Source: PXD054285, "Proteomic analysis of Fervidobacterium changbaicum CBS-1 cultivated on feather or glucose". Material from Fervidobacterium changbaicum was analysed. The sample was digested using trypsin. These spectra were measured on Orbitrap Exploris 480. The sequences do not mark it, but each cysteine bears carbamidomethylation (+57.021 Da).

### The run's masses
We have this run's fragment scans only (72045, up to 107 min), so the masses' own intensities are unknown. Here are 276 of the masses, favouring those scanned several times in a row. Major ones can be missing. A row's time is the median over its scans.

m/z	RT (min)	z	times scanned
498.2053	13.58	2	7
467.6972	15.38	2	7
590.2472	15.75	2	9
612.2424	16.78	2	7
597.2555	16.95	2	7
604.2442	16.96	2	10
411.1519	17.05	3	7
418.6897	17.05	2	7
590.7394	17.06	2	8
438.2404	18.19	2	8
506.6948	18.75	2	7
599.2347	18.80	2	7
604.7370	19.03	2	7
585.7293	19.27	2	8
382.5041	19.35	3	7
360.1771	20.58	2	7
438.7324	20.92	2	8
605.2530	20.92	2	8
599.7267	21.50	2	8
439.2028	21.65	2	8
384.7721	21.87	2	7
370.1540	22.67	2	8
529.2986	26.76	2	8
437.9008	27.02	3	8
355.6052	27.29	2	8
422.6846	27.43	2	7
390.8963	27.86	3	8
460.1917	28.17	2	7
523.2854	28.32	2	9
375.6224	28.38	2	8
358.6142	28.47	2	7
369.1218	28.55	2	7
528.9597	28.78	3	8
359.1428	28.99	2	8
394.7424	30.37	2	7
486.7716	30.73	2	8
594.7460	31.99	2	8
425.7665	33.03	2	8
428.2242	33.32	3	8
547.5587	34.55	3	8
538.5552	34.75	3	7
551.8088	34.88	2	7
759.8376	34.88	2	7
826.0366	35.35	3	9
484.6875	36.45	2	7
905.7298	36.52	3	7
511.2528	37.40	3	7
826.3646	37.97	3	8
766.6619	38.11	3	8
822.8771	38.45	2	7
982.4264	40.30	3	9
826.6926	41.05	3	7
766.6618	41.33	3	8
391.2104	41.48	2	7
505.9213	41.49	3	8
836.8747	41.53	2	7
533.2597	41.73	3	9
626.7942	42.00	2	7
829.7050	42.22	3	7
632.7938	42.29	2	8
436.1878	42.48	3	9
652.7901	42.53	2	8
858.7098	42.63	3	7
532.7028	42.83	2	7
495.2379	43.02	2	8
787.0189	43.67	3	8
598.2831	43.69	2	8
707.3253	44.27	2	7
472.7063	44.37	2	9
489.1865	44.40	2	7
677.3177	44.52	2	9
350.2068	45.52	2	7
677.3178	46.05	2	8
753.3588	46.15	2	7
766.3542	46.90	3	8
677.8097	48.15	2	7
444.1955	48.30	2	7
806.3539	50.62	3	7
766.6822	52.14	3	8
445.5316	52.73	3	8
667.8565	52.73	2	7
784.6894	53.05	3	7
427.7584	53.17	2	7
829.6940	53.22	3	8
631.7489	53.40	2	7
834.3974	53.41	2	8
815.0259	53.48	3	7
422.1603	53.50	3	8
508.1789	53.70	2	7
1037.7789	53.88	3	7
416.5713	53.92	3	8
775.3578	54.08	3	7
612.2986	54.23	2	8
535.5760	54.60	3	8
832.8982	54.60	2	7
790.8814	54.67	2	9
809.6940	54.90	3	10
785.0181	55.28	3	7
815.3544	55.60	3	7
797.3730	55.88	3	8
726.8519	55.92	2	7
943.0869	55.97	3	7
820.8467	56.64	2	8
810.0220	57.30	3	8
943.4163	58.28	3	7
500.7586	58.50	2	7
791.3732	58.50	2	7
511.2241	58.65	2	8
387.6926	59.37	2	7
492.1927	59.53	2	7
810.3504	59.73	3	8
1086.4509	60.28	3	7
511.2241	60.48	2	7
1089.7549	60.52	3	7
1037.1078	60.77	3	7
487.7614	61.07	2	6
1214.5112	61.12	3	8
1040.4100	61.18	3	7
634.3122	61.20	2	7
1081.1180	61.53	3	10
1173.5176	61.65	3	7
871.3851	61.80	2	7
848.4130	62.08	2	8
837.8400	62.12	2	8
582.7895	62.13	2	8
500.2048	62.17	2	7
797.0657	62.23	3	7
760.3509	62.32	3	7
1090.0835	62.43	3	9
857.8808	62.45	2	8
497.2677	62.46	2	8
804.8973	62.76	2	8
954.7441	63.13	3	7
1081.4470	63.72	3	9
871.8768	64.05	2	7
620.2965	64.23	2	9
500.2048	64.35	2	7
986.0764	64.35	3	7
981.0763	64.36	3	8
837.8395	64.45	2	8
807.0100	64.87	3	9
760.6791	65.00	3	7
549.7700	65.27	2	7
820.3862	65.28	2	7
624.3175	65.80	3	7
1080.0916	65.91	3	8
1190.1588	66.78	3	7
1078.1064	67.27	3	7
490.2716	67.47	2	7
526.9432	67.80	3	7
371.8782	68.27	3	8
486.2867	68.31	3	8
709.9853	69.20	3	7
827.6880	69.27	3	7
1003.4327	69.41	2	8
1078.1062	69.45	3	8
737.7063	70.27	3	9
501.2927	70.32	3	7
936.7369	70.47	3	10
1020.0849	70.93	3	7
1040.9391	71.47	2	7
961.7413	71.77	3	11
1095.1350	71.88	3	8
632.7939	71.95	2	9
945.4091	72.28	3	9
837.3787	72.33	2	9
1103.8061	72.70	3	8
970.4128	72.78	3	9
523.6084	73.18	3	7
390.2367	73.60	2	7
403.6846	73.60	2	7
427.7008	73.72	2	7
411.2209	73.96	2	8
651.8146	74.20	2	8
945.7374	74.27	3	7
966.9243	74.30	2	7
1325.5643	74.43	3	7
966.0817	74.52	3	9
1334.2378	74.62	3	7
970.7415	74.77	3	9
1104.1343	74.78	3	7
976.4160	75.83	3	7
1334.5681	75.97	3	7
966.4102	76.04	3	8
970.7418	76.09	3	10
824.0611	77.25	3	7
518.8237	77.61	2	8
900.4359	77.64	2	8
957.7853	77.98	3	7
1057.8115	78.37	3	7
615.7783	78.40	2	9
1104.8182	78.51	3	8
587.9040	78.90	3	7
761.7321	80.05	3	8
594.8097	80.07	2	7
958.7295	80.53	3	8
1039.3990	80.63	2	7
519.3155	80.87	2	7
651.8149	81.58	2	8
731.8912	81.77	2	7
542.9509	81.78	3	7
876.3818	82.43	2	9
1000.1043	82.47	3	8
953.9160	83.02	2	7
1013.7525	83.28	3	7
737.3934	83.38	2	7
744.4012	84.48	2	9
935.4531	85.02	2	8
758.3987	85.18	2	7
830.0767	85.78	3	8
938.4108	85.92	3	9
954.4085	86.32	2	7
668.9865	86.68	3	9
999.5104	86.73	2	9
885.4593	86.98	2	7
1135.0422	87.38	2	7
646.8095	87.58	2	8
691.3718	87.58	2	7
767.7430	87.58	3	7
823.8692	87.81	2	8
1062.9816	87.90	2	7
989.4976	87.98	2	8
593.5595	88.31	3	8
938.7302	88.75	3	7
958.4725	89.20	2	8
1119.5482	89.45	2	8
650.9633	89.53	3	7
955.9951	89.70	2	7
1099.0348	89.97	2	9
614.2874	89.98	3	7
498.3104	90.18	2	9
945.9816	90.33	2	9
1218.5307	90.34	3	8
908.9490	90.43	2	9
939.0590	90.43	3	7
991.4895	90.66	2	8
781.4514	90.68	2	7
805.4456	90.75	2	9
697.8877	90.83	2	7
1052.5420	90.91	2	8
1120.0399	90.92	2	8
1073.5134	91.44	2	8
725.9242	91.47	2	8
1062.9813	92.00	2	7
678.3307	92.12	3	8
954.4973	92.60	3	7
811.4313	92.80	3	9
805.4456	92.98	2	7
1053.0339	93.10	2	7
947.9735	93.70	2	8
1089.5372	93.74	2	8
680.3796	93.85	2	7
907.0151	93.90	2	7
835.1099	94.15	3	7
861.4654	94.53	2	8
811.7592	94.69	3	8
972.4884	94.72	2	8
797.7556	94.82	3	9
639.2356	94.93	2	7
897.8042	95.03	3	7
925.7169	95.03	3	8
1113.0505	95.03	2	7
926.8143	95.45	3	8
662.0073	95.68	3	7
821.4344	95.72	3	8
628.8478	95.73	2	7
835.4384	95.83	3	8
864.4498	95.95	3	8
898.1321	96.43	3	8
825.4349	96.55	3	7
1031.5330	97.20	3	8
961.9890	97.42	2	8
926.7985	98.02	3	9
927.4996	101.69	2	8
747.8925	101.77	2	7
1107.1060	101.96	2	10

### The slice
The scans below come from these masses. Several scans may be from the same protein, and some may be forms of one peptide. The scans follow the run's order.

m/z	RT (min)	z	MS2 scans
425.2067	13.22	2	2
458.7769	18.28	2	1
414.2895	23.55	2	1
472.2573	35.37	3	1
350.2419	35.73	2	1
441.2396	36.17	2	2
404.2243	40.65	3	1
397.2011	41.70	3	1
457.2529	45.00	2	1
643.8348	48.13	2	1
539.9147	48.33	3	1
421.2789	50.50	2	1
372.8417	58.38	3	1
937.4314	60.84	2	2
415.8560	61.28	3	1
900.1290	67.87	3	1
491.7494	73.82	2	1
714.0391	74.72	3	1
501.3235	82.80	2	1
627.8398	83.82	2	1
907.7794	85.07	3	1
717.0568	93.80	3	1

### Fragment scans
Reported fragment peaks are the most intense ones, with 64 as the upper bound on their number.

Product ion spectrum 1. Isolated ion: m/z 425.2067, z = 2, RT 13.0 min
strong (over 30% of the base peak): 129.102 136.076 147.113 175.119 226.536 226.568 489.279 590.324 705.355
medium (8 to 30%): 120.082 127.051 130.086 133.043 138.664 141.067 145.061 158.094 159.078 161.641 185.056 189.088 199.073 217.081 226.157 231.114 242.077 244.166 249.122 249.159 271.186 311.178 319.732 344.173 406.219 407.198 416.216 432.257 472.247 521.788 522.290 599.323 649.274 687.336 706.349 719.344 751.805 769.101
Peak identities: y_1 at 175.119; y_4 at 432.257; y_5 at 489.279; y_6 at 590.324; y_7 at 705.355; b_2 at 145.061; y_1-NH3 at 158.094; y_5-NH3 at 472.247; y_7-H2O++ at 344.173; b_2-H2O at 127.051; b_3-H2O at 242.077; TG-H2O internal at 141.067; TG internal at 159.078; DT-CO internal at 189.088; DT-H2O internal at 199.073; DT internal at 217.081
Possible peptides:
* GSDTGGSIR | 0.99
From: Glutamyl-tRNA(Gln) amidotransferase subunit A (gatA, A0ABX5QSR1)

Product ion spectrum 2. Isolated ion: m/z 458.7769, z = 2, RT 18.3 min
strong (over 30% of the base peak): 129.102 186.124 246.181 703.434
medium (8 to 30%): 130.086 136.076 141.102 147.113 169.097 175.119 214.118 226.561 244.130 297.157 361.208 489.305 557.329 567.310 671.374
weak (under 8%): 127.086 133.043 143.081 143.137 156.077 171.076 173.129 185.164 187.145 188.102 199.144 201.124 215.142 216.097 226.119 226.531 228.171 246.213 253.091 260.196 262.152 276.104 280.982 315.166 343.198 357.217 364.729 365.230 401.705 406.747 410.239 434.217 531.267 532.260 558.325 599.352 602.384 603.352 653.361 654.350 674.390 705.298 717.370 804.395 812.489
Peak identities: y_1 at 147.113; y_2 at 246.181; y_3 at 361.208; y_4 at 489.305; y_5 at 602.384; y_6 at 703.434; b_2 at 214.118; b_3 at 315.166; b_6 at 671.374; y_1-H2O at 129.102; y_1-NH3 at 130.086; y_2-H2O at 228.171; y_3-H2O at 343.198; b_3-H2O at 297.157; b_4-H2O at 410.239; b_6-H2O at 653.361; b_6-NH3 at 654.350; a_2 at 186.124; VT-CO internal at 173.129; VT internal at 201.124; KD internal at 244.130
Possible peptides:
* NVTIKDVK | 0.99
From: Deoxycytidylate deaminase (CBS1_03140, A0ABX5QQU1)

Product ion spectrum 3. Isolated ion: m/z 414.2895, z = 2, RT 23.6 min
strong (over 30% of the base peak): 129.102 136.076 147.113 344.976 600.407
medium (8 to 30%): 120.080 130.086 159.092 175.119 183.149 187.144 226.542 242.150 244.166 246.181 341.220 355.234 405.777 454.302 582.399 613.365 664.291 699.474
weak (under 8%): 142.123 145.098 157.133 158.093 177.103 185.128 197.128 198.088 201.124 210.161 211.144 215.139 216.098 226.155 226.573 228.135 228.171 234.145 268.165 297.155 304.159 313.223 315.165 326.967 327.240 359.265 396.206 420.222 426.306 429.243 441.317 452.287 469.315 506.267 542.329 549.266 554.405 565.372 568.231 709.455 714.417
Peak identities: y_1 at 147.113; y_2 at 246.181; y_3 at 359.265; y_6 at 600.407; y_7 at 699.474; b_2 at 228.171; b_5 at 469.315; b_6 at 582.399; y_1-H2O at 129.102; y_1-NH3 at 130.086; b_2-H2O at 210.161; b_2-NH3 at 211.144; b_3-NH3 at 268.165; b_5-NH3 at 452.287; b_5-H2O++ at 226.155; b_6-NH3 at 565.372; a_5 at 441.317; a_6 at 554.405; precursor-NH3++ at 405.777; VGA internal at 228.135; GAL internal at 242.150; VGAL internal at 341.220; GALI internal at 355.234
Possible peptides:
* KVGALIVK | 0.98
From: Deoxycytidylate deaminase (CBS1_03140, A0ABX5QQU1)
Further peaks fit a co-eluting peptide: LTAIANPK [z=2] - b_2 at 215.139; y_2 at 244.166; y_4 at 429.243; y_5 at 542.329; y_6 at 613.365; y_7 at 714.417

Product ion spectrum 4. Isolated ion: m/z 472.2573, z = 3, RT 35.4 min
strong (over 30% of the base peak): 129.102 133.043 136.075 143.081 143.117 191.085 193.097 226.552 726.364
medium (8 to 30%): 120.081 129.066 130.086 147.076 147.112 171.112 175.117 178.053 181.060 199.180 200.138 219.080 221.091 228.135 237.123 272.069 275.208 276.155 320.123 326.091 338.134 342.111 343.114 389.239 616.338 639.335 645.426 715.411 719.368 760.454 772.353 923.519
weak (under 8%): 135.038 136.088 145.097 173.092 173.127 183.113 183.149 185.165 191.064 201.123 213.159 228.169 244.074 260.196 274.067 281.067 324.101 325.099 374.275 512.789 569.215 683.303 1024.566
Peak identities: y_1 at 147.112; y_2 at 275.208; y_3 at 374.275; y_6 at 645.426; y_7 at 760.454; y_8 at 923.519; y_9 at 1024.566; y_9++ at 512.789; b_2 at 221.091; y_1-H2O at 129.102; y_1-NH3 at 130.086; a_2 at 193.097; immonium Y at 136.075
Possible peptides:
* GYVATYDATVVKK | 0.99
From: Glutamyl-tRNA(Gln) amidotransferase subunit A (gatA, A0ABX5QSR1)

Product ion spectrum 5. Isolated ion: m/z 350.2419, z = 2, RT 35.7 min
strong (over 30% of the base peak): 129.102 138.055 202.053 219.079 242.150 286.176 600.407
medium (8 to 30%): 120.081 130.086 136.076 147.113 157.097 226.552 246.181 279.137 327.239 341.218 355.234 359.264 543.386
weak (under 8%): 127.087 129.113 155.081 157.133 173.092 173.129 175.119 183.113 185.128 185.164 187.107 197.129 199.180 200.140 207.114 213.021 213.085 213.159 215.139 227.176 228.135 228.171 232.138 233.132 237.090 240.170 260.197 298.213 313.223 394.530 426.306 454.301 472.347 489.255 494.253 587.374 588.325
Against scan 3, this peptide measures about 128.10 Da lighter. The peaks in common include scan 3's y_1, y_2, y_3 and y_6. Shifted by that mass: that scan's b_5 to 341.218 (b_4 here), b_6 to 454.301 (b_5 here).
Peak identities: y_1 at 147.113; y_2 at 246.181; y_3 at 359.264; y_4 at 472.347; y_5 at 543.386; y_6 at 600.407; b_2 at 157.097; b_3 at 228.135; b_4 at 341.218; b_5 at 454.301; y_1-NH3 at 130.086; y_2-H2O at 228.171; a_2 at 129.102; a_3 at 200.140; a_4 at 313.223; a_5 at 426.306; GAL internal at 242.150; ALI internal at 298.213; GALI internal at 355.234
Possible peptides:
* VGALIVK | 0.99
From: Deoxycytidylate deaminase (CBS1_03140, A0ABX5QQU1)

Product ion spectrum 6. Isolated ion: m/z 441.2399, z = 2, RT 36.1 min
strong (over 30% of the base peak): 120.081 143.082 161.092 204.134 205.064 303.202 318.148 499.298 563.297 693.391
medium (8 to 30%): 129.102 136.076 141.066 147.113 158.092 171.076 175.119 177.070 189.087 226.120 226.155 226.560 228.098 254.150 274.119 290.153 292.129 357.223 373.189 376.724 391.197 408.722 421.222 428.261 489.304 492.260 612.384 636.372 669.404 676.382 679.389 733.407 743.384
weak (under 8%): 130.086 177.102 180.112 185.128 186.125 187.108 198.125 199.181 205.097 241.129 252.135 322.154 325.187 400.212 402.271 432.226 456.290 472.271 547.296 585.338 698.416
Peak identities: y_1 at 147.113; y_2 at 204.134; y_3 at 303.202; y_4 at 402.271; y_5 at 489.304; y_6 at 636.372; y_7 at 693.391; b_2 at 189.087; y_1-H2O at 129.102; y_1-NH3 at 130.086; y_2-H2O at 186.125; y_2-NH3 at 187.108; b_2-H2O at 171.076; b_3-H2O at 228.098; a_2 at 161.092; GFS-H2O internal at 274.119; GFS internal at 292.129; GFSV internal at 391.197; immonium F at 120.081
Possible peptides:
* STGFSVVGK | 0.99
From: Glutamyl-tRNA(Gln) amidotransferase subunit A (gatA, A0ABX5QSR1)
Further peaks fit a co-eluting peptide: M[Oxidation]GIAAVM[Oxidation]R [z=2] - y_1 at 175.119; b_2 at 205.064; b_3 at 318.148; y_2 at 322.154; y_3 at 421.222; y_4 at 492.260; y_5 at 563.297; y_6 at 676.382; y_7 at 733.407

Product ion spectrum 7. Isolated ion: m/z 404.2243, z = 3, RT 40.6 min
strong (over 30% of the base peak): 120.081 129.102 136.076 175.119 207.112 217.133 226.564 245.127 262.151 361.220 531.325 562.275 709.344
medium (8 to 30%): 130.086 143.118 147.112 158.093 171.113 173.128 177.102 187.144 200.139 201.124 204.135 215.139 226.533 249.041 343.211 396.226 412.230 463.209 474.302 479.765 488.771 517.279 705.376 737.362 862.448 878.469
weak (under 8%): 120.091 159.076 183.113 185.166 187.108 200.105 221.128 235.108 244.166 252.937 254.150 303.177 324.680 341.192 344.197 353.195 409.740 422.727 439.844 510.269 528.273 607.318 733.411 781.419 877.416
Peak identities: y_1 at 175.119; y_2 at 262.151; y_3 at 361.220; y_4 at 474.302; y_5 at 531.325; y_7 at 781.419; y_8 at 878.469; b_5 at 517.279; b_7 at 737.362; y_1-NH3 at 158.093; y_2-NH3 at 245.127; y_3-H2O at 343.211; y_3-NH3 at 344.197; b_4-H2O at 412.230; b_4-NH3++ at 207.112; b_10-NH3++ at 510.269; a_2 at 177.102; GL-CO internal at 143.118; GL internal at 171.113; VS internal at 187.108; immonium F at 120.081; immonium Y at 136.076
Possible peptides:
* GFKPSYGLVSR | 0.99
From: Glutamyl-tRNA(Gln) amidotransferase subunit A (gatA, A0ABX5QSR1)

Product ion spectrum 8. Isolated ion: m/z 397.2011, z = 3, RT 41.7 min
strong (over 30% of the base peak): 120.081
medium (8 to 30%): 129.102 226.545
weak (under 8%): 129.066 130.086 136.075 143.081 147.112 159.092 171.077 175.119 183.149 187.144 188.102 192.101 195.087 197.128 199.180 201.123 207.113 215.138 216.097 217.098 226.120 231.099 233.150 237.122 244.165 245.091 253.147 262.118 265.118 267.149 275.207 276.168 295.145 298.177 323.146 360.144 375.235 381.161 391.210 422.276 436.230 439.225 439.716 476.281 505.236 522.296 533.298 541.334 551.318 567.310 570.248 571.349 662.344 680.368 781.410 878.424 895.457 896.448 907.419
Peak identities: y_1 at 147.112; y_2 at 275.207; y_3 at 422.276; y_4 at 551.318; y_4++ at 276.168; y_5 at 680.368; y_6 at 781.410; y_6++ at 391.210; y_7 at 895.457; b_2 at 295.145; y_1-H2O at 129.102; y_1-NH3 at 130.086; y_4-H2O at 533.298; y_5-H2O at 662.344; y_7-NH3 at 878.424; y_7-H2O++ at 439.225; y_7-NH3++ at 439.716; a_2 at 267.149; NT-CO internal at 188.102; NT internal at 216.097; TE internal at 231.099; FN internal at 262.118; immonium F at 120.081
Possible peptides:
* FFNTEEFKK | 0.99
From: Glutamyl-tRNA(Gln) amidotransferase subunit A (gatA, A0ABX5QSR1)

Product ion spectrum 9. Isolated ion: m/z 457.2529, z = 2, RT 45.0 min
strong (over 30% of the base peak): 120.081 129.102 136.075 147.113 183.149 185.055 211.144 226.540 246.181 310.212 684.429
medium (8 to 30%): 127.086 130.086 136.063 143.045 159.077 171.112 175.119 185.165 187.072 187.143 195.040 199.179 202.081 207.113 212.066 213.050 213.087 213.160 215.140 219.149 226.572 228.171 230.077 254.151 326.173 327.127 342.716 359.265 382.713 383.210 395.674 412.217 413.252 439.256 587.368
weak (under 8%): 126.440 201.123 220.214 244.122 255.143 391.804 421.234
Peak identities: y_1 at 147.113; y_2 at 246.181; y_3 at 359.265; y_6 at 684.429; y_6++ at 342.716; b_2 at 230.077; b_3 at 327.127; y_1-H2O at 129.102; y_1-NH3 at 130.086; y_2-H2O at 228.171; b_2-H2O at 212.066; b_2-NH3 at 213.050; a_2 at 202.081; PDL internal at 326.173; PDLL internal at 439.256
Possible peptides:
* DNPDLLVK | 0.85
* other | 0.15
From: Glutamyl-tRNA(Gln) amidotransferase subunit A (gatA, A0ABX5QSR1)

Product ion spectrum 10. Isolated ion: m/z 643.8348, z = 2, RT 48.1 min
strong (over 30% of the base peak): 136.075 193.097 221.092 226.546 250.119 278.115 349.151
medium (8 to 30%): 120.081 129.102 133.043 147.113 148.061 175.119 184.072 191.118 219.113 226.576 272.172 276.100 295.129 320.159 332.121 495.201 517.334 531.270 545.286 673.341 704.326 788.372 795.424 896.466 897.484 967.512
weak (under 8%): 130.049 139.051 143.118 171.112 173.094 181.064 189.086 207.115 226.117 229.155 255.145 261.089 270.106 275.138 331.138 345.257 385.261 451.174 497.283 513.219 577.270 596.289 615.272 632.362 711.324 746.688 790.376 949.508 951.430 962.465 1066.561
Relative to scan 4, this peptide measures about 128.10 Da lighter. The peaks in common include that scan's b_2 and y_1. Moved by the same mass: that scan's y_6 to 517.334 (y_5 here), y_7 to 632.362 (y_6 here), y_8 to 795.424 (y_7 here), y_9 to 896.466 (y_8 here).
Peak identities: y_1 at 147.113; y_5 at 517.334; y_6 at 632.362; y_7 at 795.424; y_8 at 896.466; y_9 at 967.512; y_10 at 1066.561; b_2 at 221.092; b_3 at 320.159; y_1-H2O at 129.102; y_2-NH3 at 229.155; y_9-H2O at 949.508; a_2 at 193.097; immonium Y at 136.075
Possible peptides:
* GYVATYDATVVK | 0.99
From: Glutamyl-tRNA(Gln) amidotransferase subunit A (gatA, A0ABX5QSR1)

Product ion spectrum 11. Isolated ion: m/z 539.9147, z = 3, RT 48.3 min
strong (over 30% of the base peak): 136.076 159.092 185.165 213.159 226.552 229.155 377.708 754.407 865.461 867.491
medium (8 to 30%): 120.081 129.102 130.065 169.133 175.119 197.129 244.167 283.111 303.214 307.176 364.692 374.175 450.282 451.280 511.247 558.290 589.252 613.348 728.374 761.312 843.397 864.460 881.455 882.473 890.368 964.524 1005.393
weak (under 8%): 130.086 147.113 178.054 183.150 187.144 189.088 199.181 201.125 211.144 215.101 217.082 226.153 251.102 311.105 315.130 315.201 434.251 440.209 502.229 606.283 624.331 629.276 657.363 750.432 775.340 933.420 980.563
Peak identities: y_1 at 175.119; y_2 at 303.214; y_3 at 450.282; y_4 at 613.348; y_4++ at 307.176; y_5 at 728.374; y_5++ at 364.692; y_6 at 843.397; b_2 at 217.082; b_4 at 502.229; b_5 at 589.252; b_6 at 775.340; b_7 at 890.368; b_8 at 1005.393; a_2 at 189.088; immonium F at 120.081; immonium Y at 136.076; immonium W at 159.092
Possible peptides:
* SERESWDDYFKR | 0.99
From: Deoxycytidylate deaminase (CBS1_03140, A0ABX5QQU1)

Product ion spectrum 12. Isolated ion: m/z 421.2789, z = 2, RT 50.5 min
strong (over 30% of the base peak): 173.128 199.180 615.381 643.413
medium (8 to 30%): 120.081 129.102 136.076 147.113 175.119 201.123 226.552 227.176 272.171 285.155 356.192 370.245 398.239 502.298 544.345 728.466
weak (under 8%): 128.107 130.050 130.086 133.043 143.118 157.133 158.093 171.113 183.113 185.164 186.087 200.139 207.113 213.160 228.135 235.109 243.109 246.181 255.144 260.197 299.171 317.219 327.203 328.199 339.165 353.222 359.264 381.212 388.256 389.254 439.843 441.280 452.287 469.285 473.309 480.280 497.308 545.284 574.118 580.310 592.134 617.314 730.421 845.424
Peak identities: y_1 at 147.113; y_2 at 260.197; y_3 at 317.219; y_4 at 388.256; y_5 at 502.298; y_6 at 615.381; y_7 at 728.466; b_2 at 227.176; y_1-H2O at 129.102; y_1-NH3 at 130.086; y_4-H2O at 370.245; a_2 at 199.180; NAG internal at 243.109; INA internal at 299.171; INAG internal at 356.192
Possible peptides:
* LIINAGIK | 0.99
From: Deoxycytidylate deaminase (CBS1_03140, A0ABX5QQU1)

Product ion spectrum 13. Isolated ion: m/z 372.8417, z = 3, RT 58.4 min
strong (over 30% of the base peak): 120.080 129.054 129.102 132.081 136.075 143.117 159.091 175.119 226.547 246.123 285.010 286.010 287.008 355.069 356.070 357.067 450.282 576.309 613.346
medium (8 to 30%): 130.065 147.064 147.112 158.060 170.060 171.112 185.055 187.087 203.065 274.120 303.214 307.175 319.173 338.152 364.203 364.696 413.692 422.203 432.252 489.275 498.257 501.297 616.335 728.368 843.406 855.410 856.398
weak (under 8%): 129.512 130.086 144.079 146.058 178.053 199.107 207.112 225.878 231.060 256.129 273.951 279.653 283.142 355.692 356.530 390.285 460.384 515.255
Relative to scan 11, this peptide measures about 501.22 Da lighter. The peaks in common include that scan's y_1, y_2, y_3, y_4, y_4++, y_5, y_5++ and y_6. Shifted by that mass: that scan's b_6 to 274.120 (b_2 here).
Peak identities: y_1 at 175.119; y_2 at 303.214; y_3 at 450.282; y_4 at 613.346; y_4++ at 307.175; y_5 at 728.368; y_5++ at 364.696; y_6 at 843.406; y_6++ at 422.203; b_2 at 274.120; y_6-NH3++ at 413.692; a_2 at 246.123; immonium F at 120.080; immonium Y at 136.075; immonium W at 159.091
Possible peptides:
* SWDDYFKR | 0.99
From: Deoxycytidylate deaminase (CBS1_03140, A0ABX5QQU1)

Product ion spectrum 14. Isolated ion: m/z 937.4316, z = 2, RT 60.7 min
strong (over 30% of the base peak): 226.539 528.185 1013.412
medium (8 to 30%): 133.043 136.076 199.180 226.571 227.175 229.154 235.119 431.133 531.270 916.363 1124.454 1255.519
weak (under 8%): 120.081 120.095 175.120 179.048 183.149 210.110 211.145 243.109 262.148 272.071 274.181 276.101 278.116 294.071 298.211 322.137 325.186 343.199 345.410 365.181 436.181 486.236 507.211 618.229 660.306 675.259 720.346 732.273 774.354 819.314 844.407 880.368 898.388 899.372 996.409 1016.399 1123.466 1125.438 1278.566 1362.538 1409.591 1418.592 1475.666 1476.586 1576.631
Peak identities: y_2 at 294.071; y_3 at 431.133; y_4 at 528.185; y_5 at 675.259; y_6 at 732.273; y_7 at 819.314; y_8 at 916.363; y_9 at 1013.412; y_9++ at 507.211; y_11 at 1255.519; y_12 at 1418.592; y_14 at 1576.631; b_2 at 227.175; b_3 at 298.211; y_10-H2O at 1123.466; y_10-NH3 at 1124.454; b_8-NH3 at 844.407; a_2 at 199.180; PH internal at 235.119; NQ internal at 243.109; TGY internal at 322.137; LATG internal at 343.199; TGYN internal at 436.181; PPSGF internal at 486.236; immonium F at 120.081; immonium C(cam) at 133.043; immonium Y at 136.076
Possible peptides:
* ILATGYNQPPSGFPHCD | 0.99
From: Deoxycytidylate deaminase (CBS1_03140, A0ABX5QQU1)

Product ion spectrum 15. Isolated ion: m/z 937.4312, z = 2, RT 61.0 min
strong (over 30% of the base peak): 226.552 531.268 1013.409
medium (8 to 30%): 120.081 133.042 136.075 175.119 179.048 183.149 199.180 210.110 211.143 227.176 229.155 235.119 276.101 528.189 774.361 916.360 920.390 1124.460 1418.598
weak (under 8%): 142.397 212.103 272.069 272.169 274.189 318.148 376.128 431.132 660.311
The same precursor as scan 14 and at about the same time. The peaks in common include that scan's b_2, y_3, y_4, y_8, y_9 and y_12.
Peak identities: y_3 at 431.132; y_4 at 528.189; y_8 at 916.360; y_9 at 1013.409; y_12 at 1418.598; b_2 at 227.176; y_10-NH3 at 1124.460; a_2 at 199.180; immonium F at 120.081; immonium C(cam) at 133.042; immonium Y at 136.075
Possible peptides:
* ILATGYNQPPSGFPHCD | 0.90
From: Deoxycytidylate deaminase (CBS1_03140, A0ABX5QQU1)

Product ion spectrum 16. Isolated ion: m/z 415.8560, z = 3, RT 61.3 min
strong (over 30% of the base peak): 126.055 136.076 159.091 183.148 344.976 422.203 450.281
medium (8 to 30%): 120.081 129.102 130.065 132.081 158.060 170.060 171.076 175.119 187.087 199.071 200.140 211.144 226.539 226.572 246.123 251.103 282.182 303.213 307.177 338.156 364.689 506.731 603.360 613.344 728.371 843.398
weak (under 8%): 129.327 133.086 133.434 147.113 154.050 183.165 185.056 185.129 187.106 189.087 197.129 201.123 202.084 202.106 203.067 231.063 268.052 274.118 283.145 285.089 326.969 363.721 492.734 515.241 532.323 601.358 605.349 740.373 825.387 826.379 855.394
Compared with scan 13, this peptide measures about 129.04 Da heavier. Recurring here: scan 13's y_2, y_3, y_4, y_4++, y_5, y_5++, y_6 and y_6++.
Peak identities: y_1 at 175.119; y_2 at 303.213; y_3 at 450.281; y_4 at 613.344; y_4++ at 307.177; y_5 at 728.371; y_5++ at 364.689; y_6 at 843.398; y_6++ at 422.203; y_7++ at 515.241; y_6-H2O at 825.387; y_6-NH3 at 826.379; y_7-NH3++ at 506.731; b_2-H2O at 199.071; a_2 at 189.087; DD-CO internal at 203.067; DD internal at 231.063; SW-CO internal at 246.123; SW internal at 274.118; immonium F at 120.081; immonium Y at 136.076; immonium W at 159.091
Possible peptides:
* ESWDDYFKR | 0.99
From: Deoxycytidylate deaminase (CBS1_03140, A0ABX5QQU1)

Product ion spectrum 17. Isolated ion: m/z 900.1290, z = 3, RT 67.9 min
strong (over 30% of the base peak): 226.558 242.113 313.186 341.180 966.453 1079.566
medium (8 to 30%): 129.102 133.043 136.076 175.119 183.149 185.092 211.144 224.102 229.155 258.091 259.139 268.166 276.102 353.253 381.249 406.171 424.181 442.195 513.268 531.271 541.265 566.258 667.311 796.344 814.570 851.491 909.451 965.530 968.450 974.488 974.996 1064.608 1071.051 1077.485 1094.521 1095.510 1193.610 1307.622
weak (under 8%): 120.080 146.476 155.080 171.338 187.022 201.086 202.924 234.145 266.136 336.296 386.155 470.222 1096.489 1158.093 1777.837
Peak identities: y_2 at 234.145; y_5 at 566.258; y_6 at 667.311; y_7 at 796.344; y_8 at 909.451; y_9 at 966.453; y_10 at 1094.521; y_12 at 1307.622; y_18++ at 974.488; y_20++ at 1079.566; b_2 at 201.086; b_5 at 442.195; b_6 at 541.265; y_1-H2O at 129.102; y_4-H2O++ at 224.102; y_10-NH3 at 1077.485; y_20-NH3++ at 1071.051; b_5-H2O at 424.181; a_6 at 513.268; PSG internal at 242.113; PIG internal at 268.166; PSGV internal at 341.180; PIGI internal at 381.249; immonium C(cam) at 133.043; y_18++ isotope at 974.996
Possible peptides:
* EAPSGVPIGIKDNINVQGIETTCASK | 0.90
From: Glutamyl-tRNA(Gln) amidotransferase subunit A (gatA, A0ABX5QSR1)

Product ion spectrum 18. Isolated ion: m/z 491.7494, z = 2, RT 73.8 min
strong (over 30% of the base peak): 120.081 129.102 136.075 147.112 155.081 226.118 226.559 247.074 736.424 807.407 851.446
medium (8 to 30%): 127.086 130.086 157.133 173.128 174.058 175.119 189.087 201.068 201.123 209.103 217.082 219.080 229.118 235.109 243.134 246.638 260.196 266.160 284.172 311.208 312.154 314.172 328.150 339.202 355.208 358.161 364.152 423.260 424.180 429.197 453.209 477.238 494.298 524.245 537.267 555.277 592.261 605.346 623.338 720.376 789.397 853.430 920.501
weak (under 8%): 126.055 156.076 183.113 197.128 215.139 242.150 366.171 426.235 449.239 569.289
Peak identities: y_1 at 147.112; y_2 at 260.196; y_3 at 423.260; y_4 at 494.298; y_5 at 623.338; y_6 at 736.424; y_7 at 851.446; y_7++ at 426.235; b_2 at 247.074; y_1-H2O at 129.102; y_1-NH3 at 130.086; a_2 at 219.080; LEA internal at 314.172; DLE internal at 358.161; EAY internal at 364.152; DLEA internal at 429.197; immonium Y at 136.075
Possible peptides:
* MDLEAYLK | 0.99
From: Deoxycytidylate deaminase (CBS1_03140, A0ABX5QQU1)

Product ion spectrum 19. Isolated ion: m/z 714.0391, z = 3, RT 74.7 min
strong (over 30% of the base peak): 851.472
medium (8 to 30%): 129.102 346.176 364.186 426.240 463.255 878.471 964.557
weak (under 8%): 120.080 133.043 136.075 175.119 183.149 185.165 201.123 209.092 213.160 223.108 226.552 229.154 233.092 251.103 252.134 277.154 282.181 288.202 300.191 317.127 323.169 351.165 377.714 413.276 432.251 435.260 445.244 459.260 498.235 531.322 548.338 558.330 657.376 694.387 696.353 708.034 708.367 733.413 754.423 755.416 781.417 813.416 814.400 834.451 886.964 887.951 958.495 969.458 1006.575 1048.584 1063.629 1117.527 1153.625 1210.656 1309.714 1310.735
Relative to scan 7, this peptide measures about 929.44 Da heavier. Recurring here: that scan's y_1, y_5, y_7 and y_8.
Peak identities: y_1 at 175.119; y_5 at 531.322; y_6 at 694.387; y_7 at 781.417; y_8 at 878.471; y_9 at 1006.575; y_10 at 1153.625; y_11 at 1210.656; y_12 at 1309.714; y_14++ at 733.413; y_15++ at 813.416; y_16++ at 886.964; b_2-NH3 at 209.092; b_4-NH3 at 351.165; b_5-NH3 at 498.235; b_10-H2O at 969.458; b_11-NH3 at 1117.527; precursor-H2O+++ at 708.034; precursor-NH3+++ at 708.367; immonium F at 120.080; immonium C(cam) at 133.043; immonium Y at 136.075
Possible peptides:
* QPAAFCGVVGFKPSYGLVSR | 0.99
From: Glutamyl-tRNA(Gln) amidotransferase subunit A (gatA, A0ABX5QSR1)
Further peaks fit a co-eluting peptide: YSIVIPPPNITGR [z=2] - b_2 at 251.103; b_3 at 364.186; b_4 at 463.255; y_7 at 754.423; y_8 at 851.472; y_9 at 964.557; y_10 at 1063.629

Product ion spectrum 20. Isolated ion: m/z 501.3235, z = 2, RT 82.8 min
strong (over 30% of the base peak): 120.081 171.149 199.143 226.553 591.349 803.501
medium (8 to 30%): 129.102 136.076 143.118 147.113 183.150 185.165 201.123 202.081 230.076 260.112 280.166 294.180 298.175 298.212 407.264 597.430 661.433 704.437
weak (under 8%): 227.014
Peak identities: y_1 at 147.113; y_2 at 294.180; y_3 at 407.264; y_5 at 591.349; y_6 at 704.437; y_7 at 803.501; b_2 at 199.143; b_3 at 298.212; y_1-H2O at 129.102; a_2 at 171.149; SI internal at 201.123; IPS-H2O internal at 280.166; IPS internal at 298.175; immonium F at 120.081
Possible peptides:
* VVVIPSIFK | 0.99
From: ROK family transcriptional regulator (CBS1_08935, A0ABX5QTP5)

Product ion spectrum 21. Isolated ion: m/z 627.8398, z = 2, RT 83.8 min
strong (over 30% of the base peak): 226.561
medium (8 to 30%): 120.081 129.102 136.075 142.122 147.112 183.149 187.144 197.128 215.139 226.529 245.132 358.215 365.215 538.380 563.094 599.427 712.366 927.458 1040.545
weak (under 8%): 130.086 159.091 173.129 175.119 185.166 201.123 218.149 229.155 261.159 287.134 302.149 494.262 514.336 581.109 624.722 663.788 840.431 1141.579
Peak identities: y_1 at 147.112; y_2 at 218.149; y_3 at 365.215; y_4 at 494.262; y_6 at 712.366; y_7 at 840.431; y_8 at 927.458; y_9 at 1040.545; y_10 at 1141.579; b_2 at 215.139; y_1-H2O at 129.102; y_1-NH3 at 130.086; y_2-NH3 at 201.123; b_2-H2O at 197.128; a_2 at 187.144; SQA internal at 287.134; immonium F at 120.081
Possible peptides:
* LTLSQAFEFAK | 0.99
From: Glutamyl-tRNA(Gln) amidotransferase subunit A (gatA, A0ABX5QSR1)

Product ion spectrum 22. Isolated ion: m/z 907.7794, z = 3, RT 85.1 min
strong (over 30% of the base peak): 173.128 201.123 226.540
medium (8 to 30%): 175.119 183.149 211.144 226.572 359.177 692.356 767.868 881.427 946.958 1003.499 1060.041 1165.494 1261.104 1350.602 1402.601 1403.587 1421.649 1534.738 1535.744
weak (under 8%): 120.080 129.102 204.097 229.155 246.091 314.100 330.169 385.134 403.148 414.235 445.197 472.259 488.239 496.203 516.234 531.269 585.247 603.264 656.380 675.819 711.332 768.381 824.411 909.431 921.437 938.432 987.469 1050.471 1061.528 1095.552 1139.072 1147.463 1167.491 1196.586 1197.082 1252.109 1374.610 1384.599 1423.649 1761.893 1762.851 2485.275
Peak identities: y_1 at 175.119; y_6 at 692.356; y_8 at 921.437; y_9 at 1050.471; y_10 at 1165.494; y_12 at 1350.602; y_12++ at 675.819; y_13 at 1421.649; y_13++ at 711.332; y_14 at 1534.738; y_14++ at 767.868; y_15++ at 824.411; y_16 at 1761.893; y_16++ at 881.427; y_17++ at 946.958; y_18++ at 1003.499; y_19++ at 1060.041; y_20++ at 1095.552; y_21++ at 1139.072; y_22++ at 1196.586; y_23++ at 1261.104; b_2 at 201.123; b_3 at 330.169; b_4 at 445.197; b_6 at 603.264; y_17-NH3++ at 938.432; y_23-H2O++ at 1252.109; b_6-H2O at 585.247; a_2 at 173.128; MN internal at 246.091; LMN internal at 359.177; EDSA internal at 403.148; ILMN internal at 472.259; y_22++ isotope at 1197.082; y_14 isotope at 1535.744
Possible peptides:
* TVEDSAILMNIIAGKDENDSTTVER | 0.99
From: Glutamyl-tRNA(Gln) amidotransferase subunit A (gatA, A0ABX5QSR1)

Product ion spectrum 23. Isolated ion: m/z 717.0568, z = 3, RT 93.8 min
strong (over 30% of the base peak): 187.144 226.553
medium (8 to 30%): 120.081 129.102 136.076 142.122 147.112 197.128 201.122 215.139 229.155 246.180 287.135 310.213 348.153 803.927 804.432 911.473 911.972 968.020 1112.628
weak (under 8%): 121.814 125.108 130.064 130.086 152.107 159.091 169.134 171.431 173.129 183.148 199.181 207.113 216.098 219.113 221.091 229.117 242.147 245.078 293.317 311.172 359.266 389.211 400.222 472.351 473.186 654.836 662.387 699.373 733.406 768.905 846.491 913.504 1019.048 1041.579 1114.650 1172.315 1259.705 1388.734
Compared with scan 21, this peptide measures about 894.48 Da heavier. Shared peaks include scan 21's b_2 and y_1. Shifted by that mass: that scan's y_2 to 1112.628 (y_10 here), y_3 to 1259.705 (y_11 here), y_4 to 1388.734 (y_12 here).
Peak identities: y_1 at 147.112; y_2 at 246.180; y_3 at 359.266; y_4 at 472.351; y_8 at 913.504; y_9 at 1041.579; y_10 at 1112.628; y_11 at 1259.705; y_12 at 1388.734; y_14++ at 803.927; y_16++ at 911.473; y_17++ at 968.020; b_2 at 215.139; y_1-H2O at 129.102; y_1-NH3 at 130.086; y_2-NH3 at 229.155; b_2-H2O at 197.128; b_3-H2O at 310.213; a_2 at 187.144; SQA internal at 287.135; AFE internal at 348.153; LSQA internal at 400.222; immonium F at 120.081; y_14++ isotope at 804.432; y_16++ isotope at 911.972
Possible peptides:
* LTLSQAFEFAKDNPDLLVK | 0.99
From: Glutamyl-tRNA(Gln) amidotransferase subunit A (gatA, A0ABX5QSR1)

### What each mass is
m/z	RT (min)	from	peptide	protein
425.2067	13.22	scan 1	GSDTGGSIR	gatA
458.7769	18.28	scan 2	NVTIKDVK	Deoxycytidylate deaminase (A0ABX5QQU1)
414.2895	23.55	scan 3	KVGALIVK	Deoxycytidylate deaminase (A0ABX5QQU1)
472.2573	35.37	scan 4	GYVATYDATVVKK	gatA
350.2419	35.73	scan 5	VGALIVK	Deoxycytidylate deaminase (A0ABX5QQU1)
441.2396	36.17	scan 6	STGFSVVGK	gatA
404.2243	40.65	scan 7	GFKPSYGLVSR	gatA
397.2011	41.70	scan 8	FFNTEEFKK	gatA
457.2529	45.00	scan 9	DNPDLLVK	gatA
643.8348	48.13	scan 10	GYVATYDATVVK	gatA
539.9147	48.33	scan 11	SERESWDDYFKR	Deoxycytidylate deaminase (A0ABX5QQU1)
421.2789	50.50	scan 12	LIINAGIK	Deoxycytidylate deaminase (A0ABX5QQU1)
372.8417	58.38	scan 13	SWDDYFKR	Deoxycytidylate deaminase (A0ABX5QQU1)
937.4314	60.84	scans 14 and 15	ILATGYNQPPSGFPHCD	Deoxycytidylate deaminase (A0ABX5QQU1)
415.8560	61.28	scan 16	ESWDDYFKR	Deoxycytidylate deaminase (A0ABX5QQU1)
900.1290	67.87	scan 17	EAPSGVPIGIKDNINVQGIETTCASK	gatA
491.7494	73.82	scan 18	MDLEAYLK	Deoxycytidylate deaminase (A0ABX5QQU1)
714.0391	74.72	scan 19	QPAAFCGVVGFKPSYGLVSR	gatA
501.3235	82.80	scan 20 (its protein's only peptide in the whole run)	VVVIPSIFK	ROK family transcriptional regulator (A0ABX5QTP5) (rests on one peptide)
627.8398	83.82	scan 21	LTLSQAFEFAK	gatA
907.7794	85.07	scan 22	TVEDSAILMNIIAGKDENDSTTVER	gatA
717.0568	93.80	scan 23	LTLSQAFEFAKDNPDLLVK	gatA

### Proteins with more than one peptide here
- Scans 1, 4, 6, 7, 8, 9, 10, 17, 19, 21, 22 and 23: 12 peptides of Glutamyl-tRNA(Gln) amidotransferase subunit A (gatA, A0ABX5QSR1). These scans cover residues 5-32, 54-79, 83-95, 98-106, 157-185 and 204-228 of its 461 residues.
- Scans 2, 3, 5, 11, 12, 13, 14, 15, 16 and 18: 9 peptides of Deoxycytidylate deaminase (CBS1_03140, A0ABX5QQU1). These scans cover residues 1-28, 43-50, 54-70 and 128-135 of its 167 residues.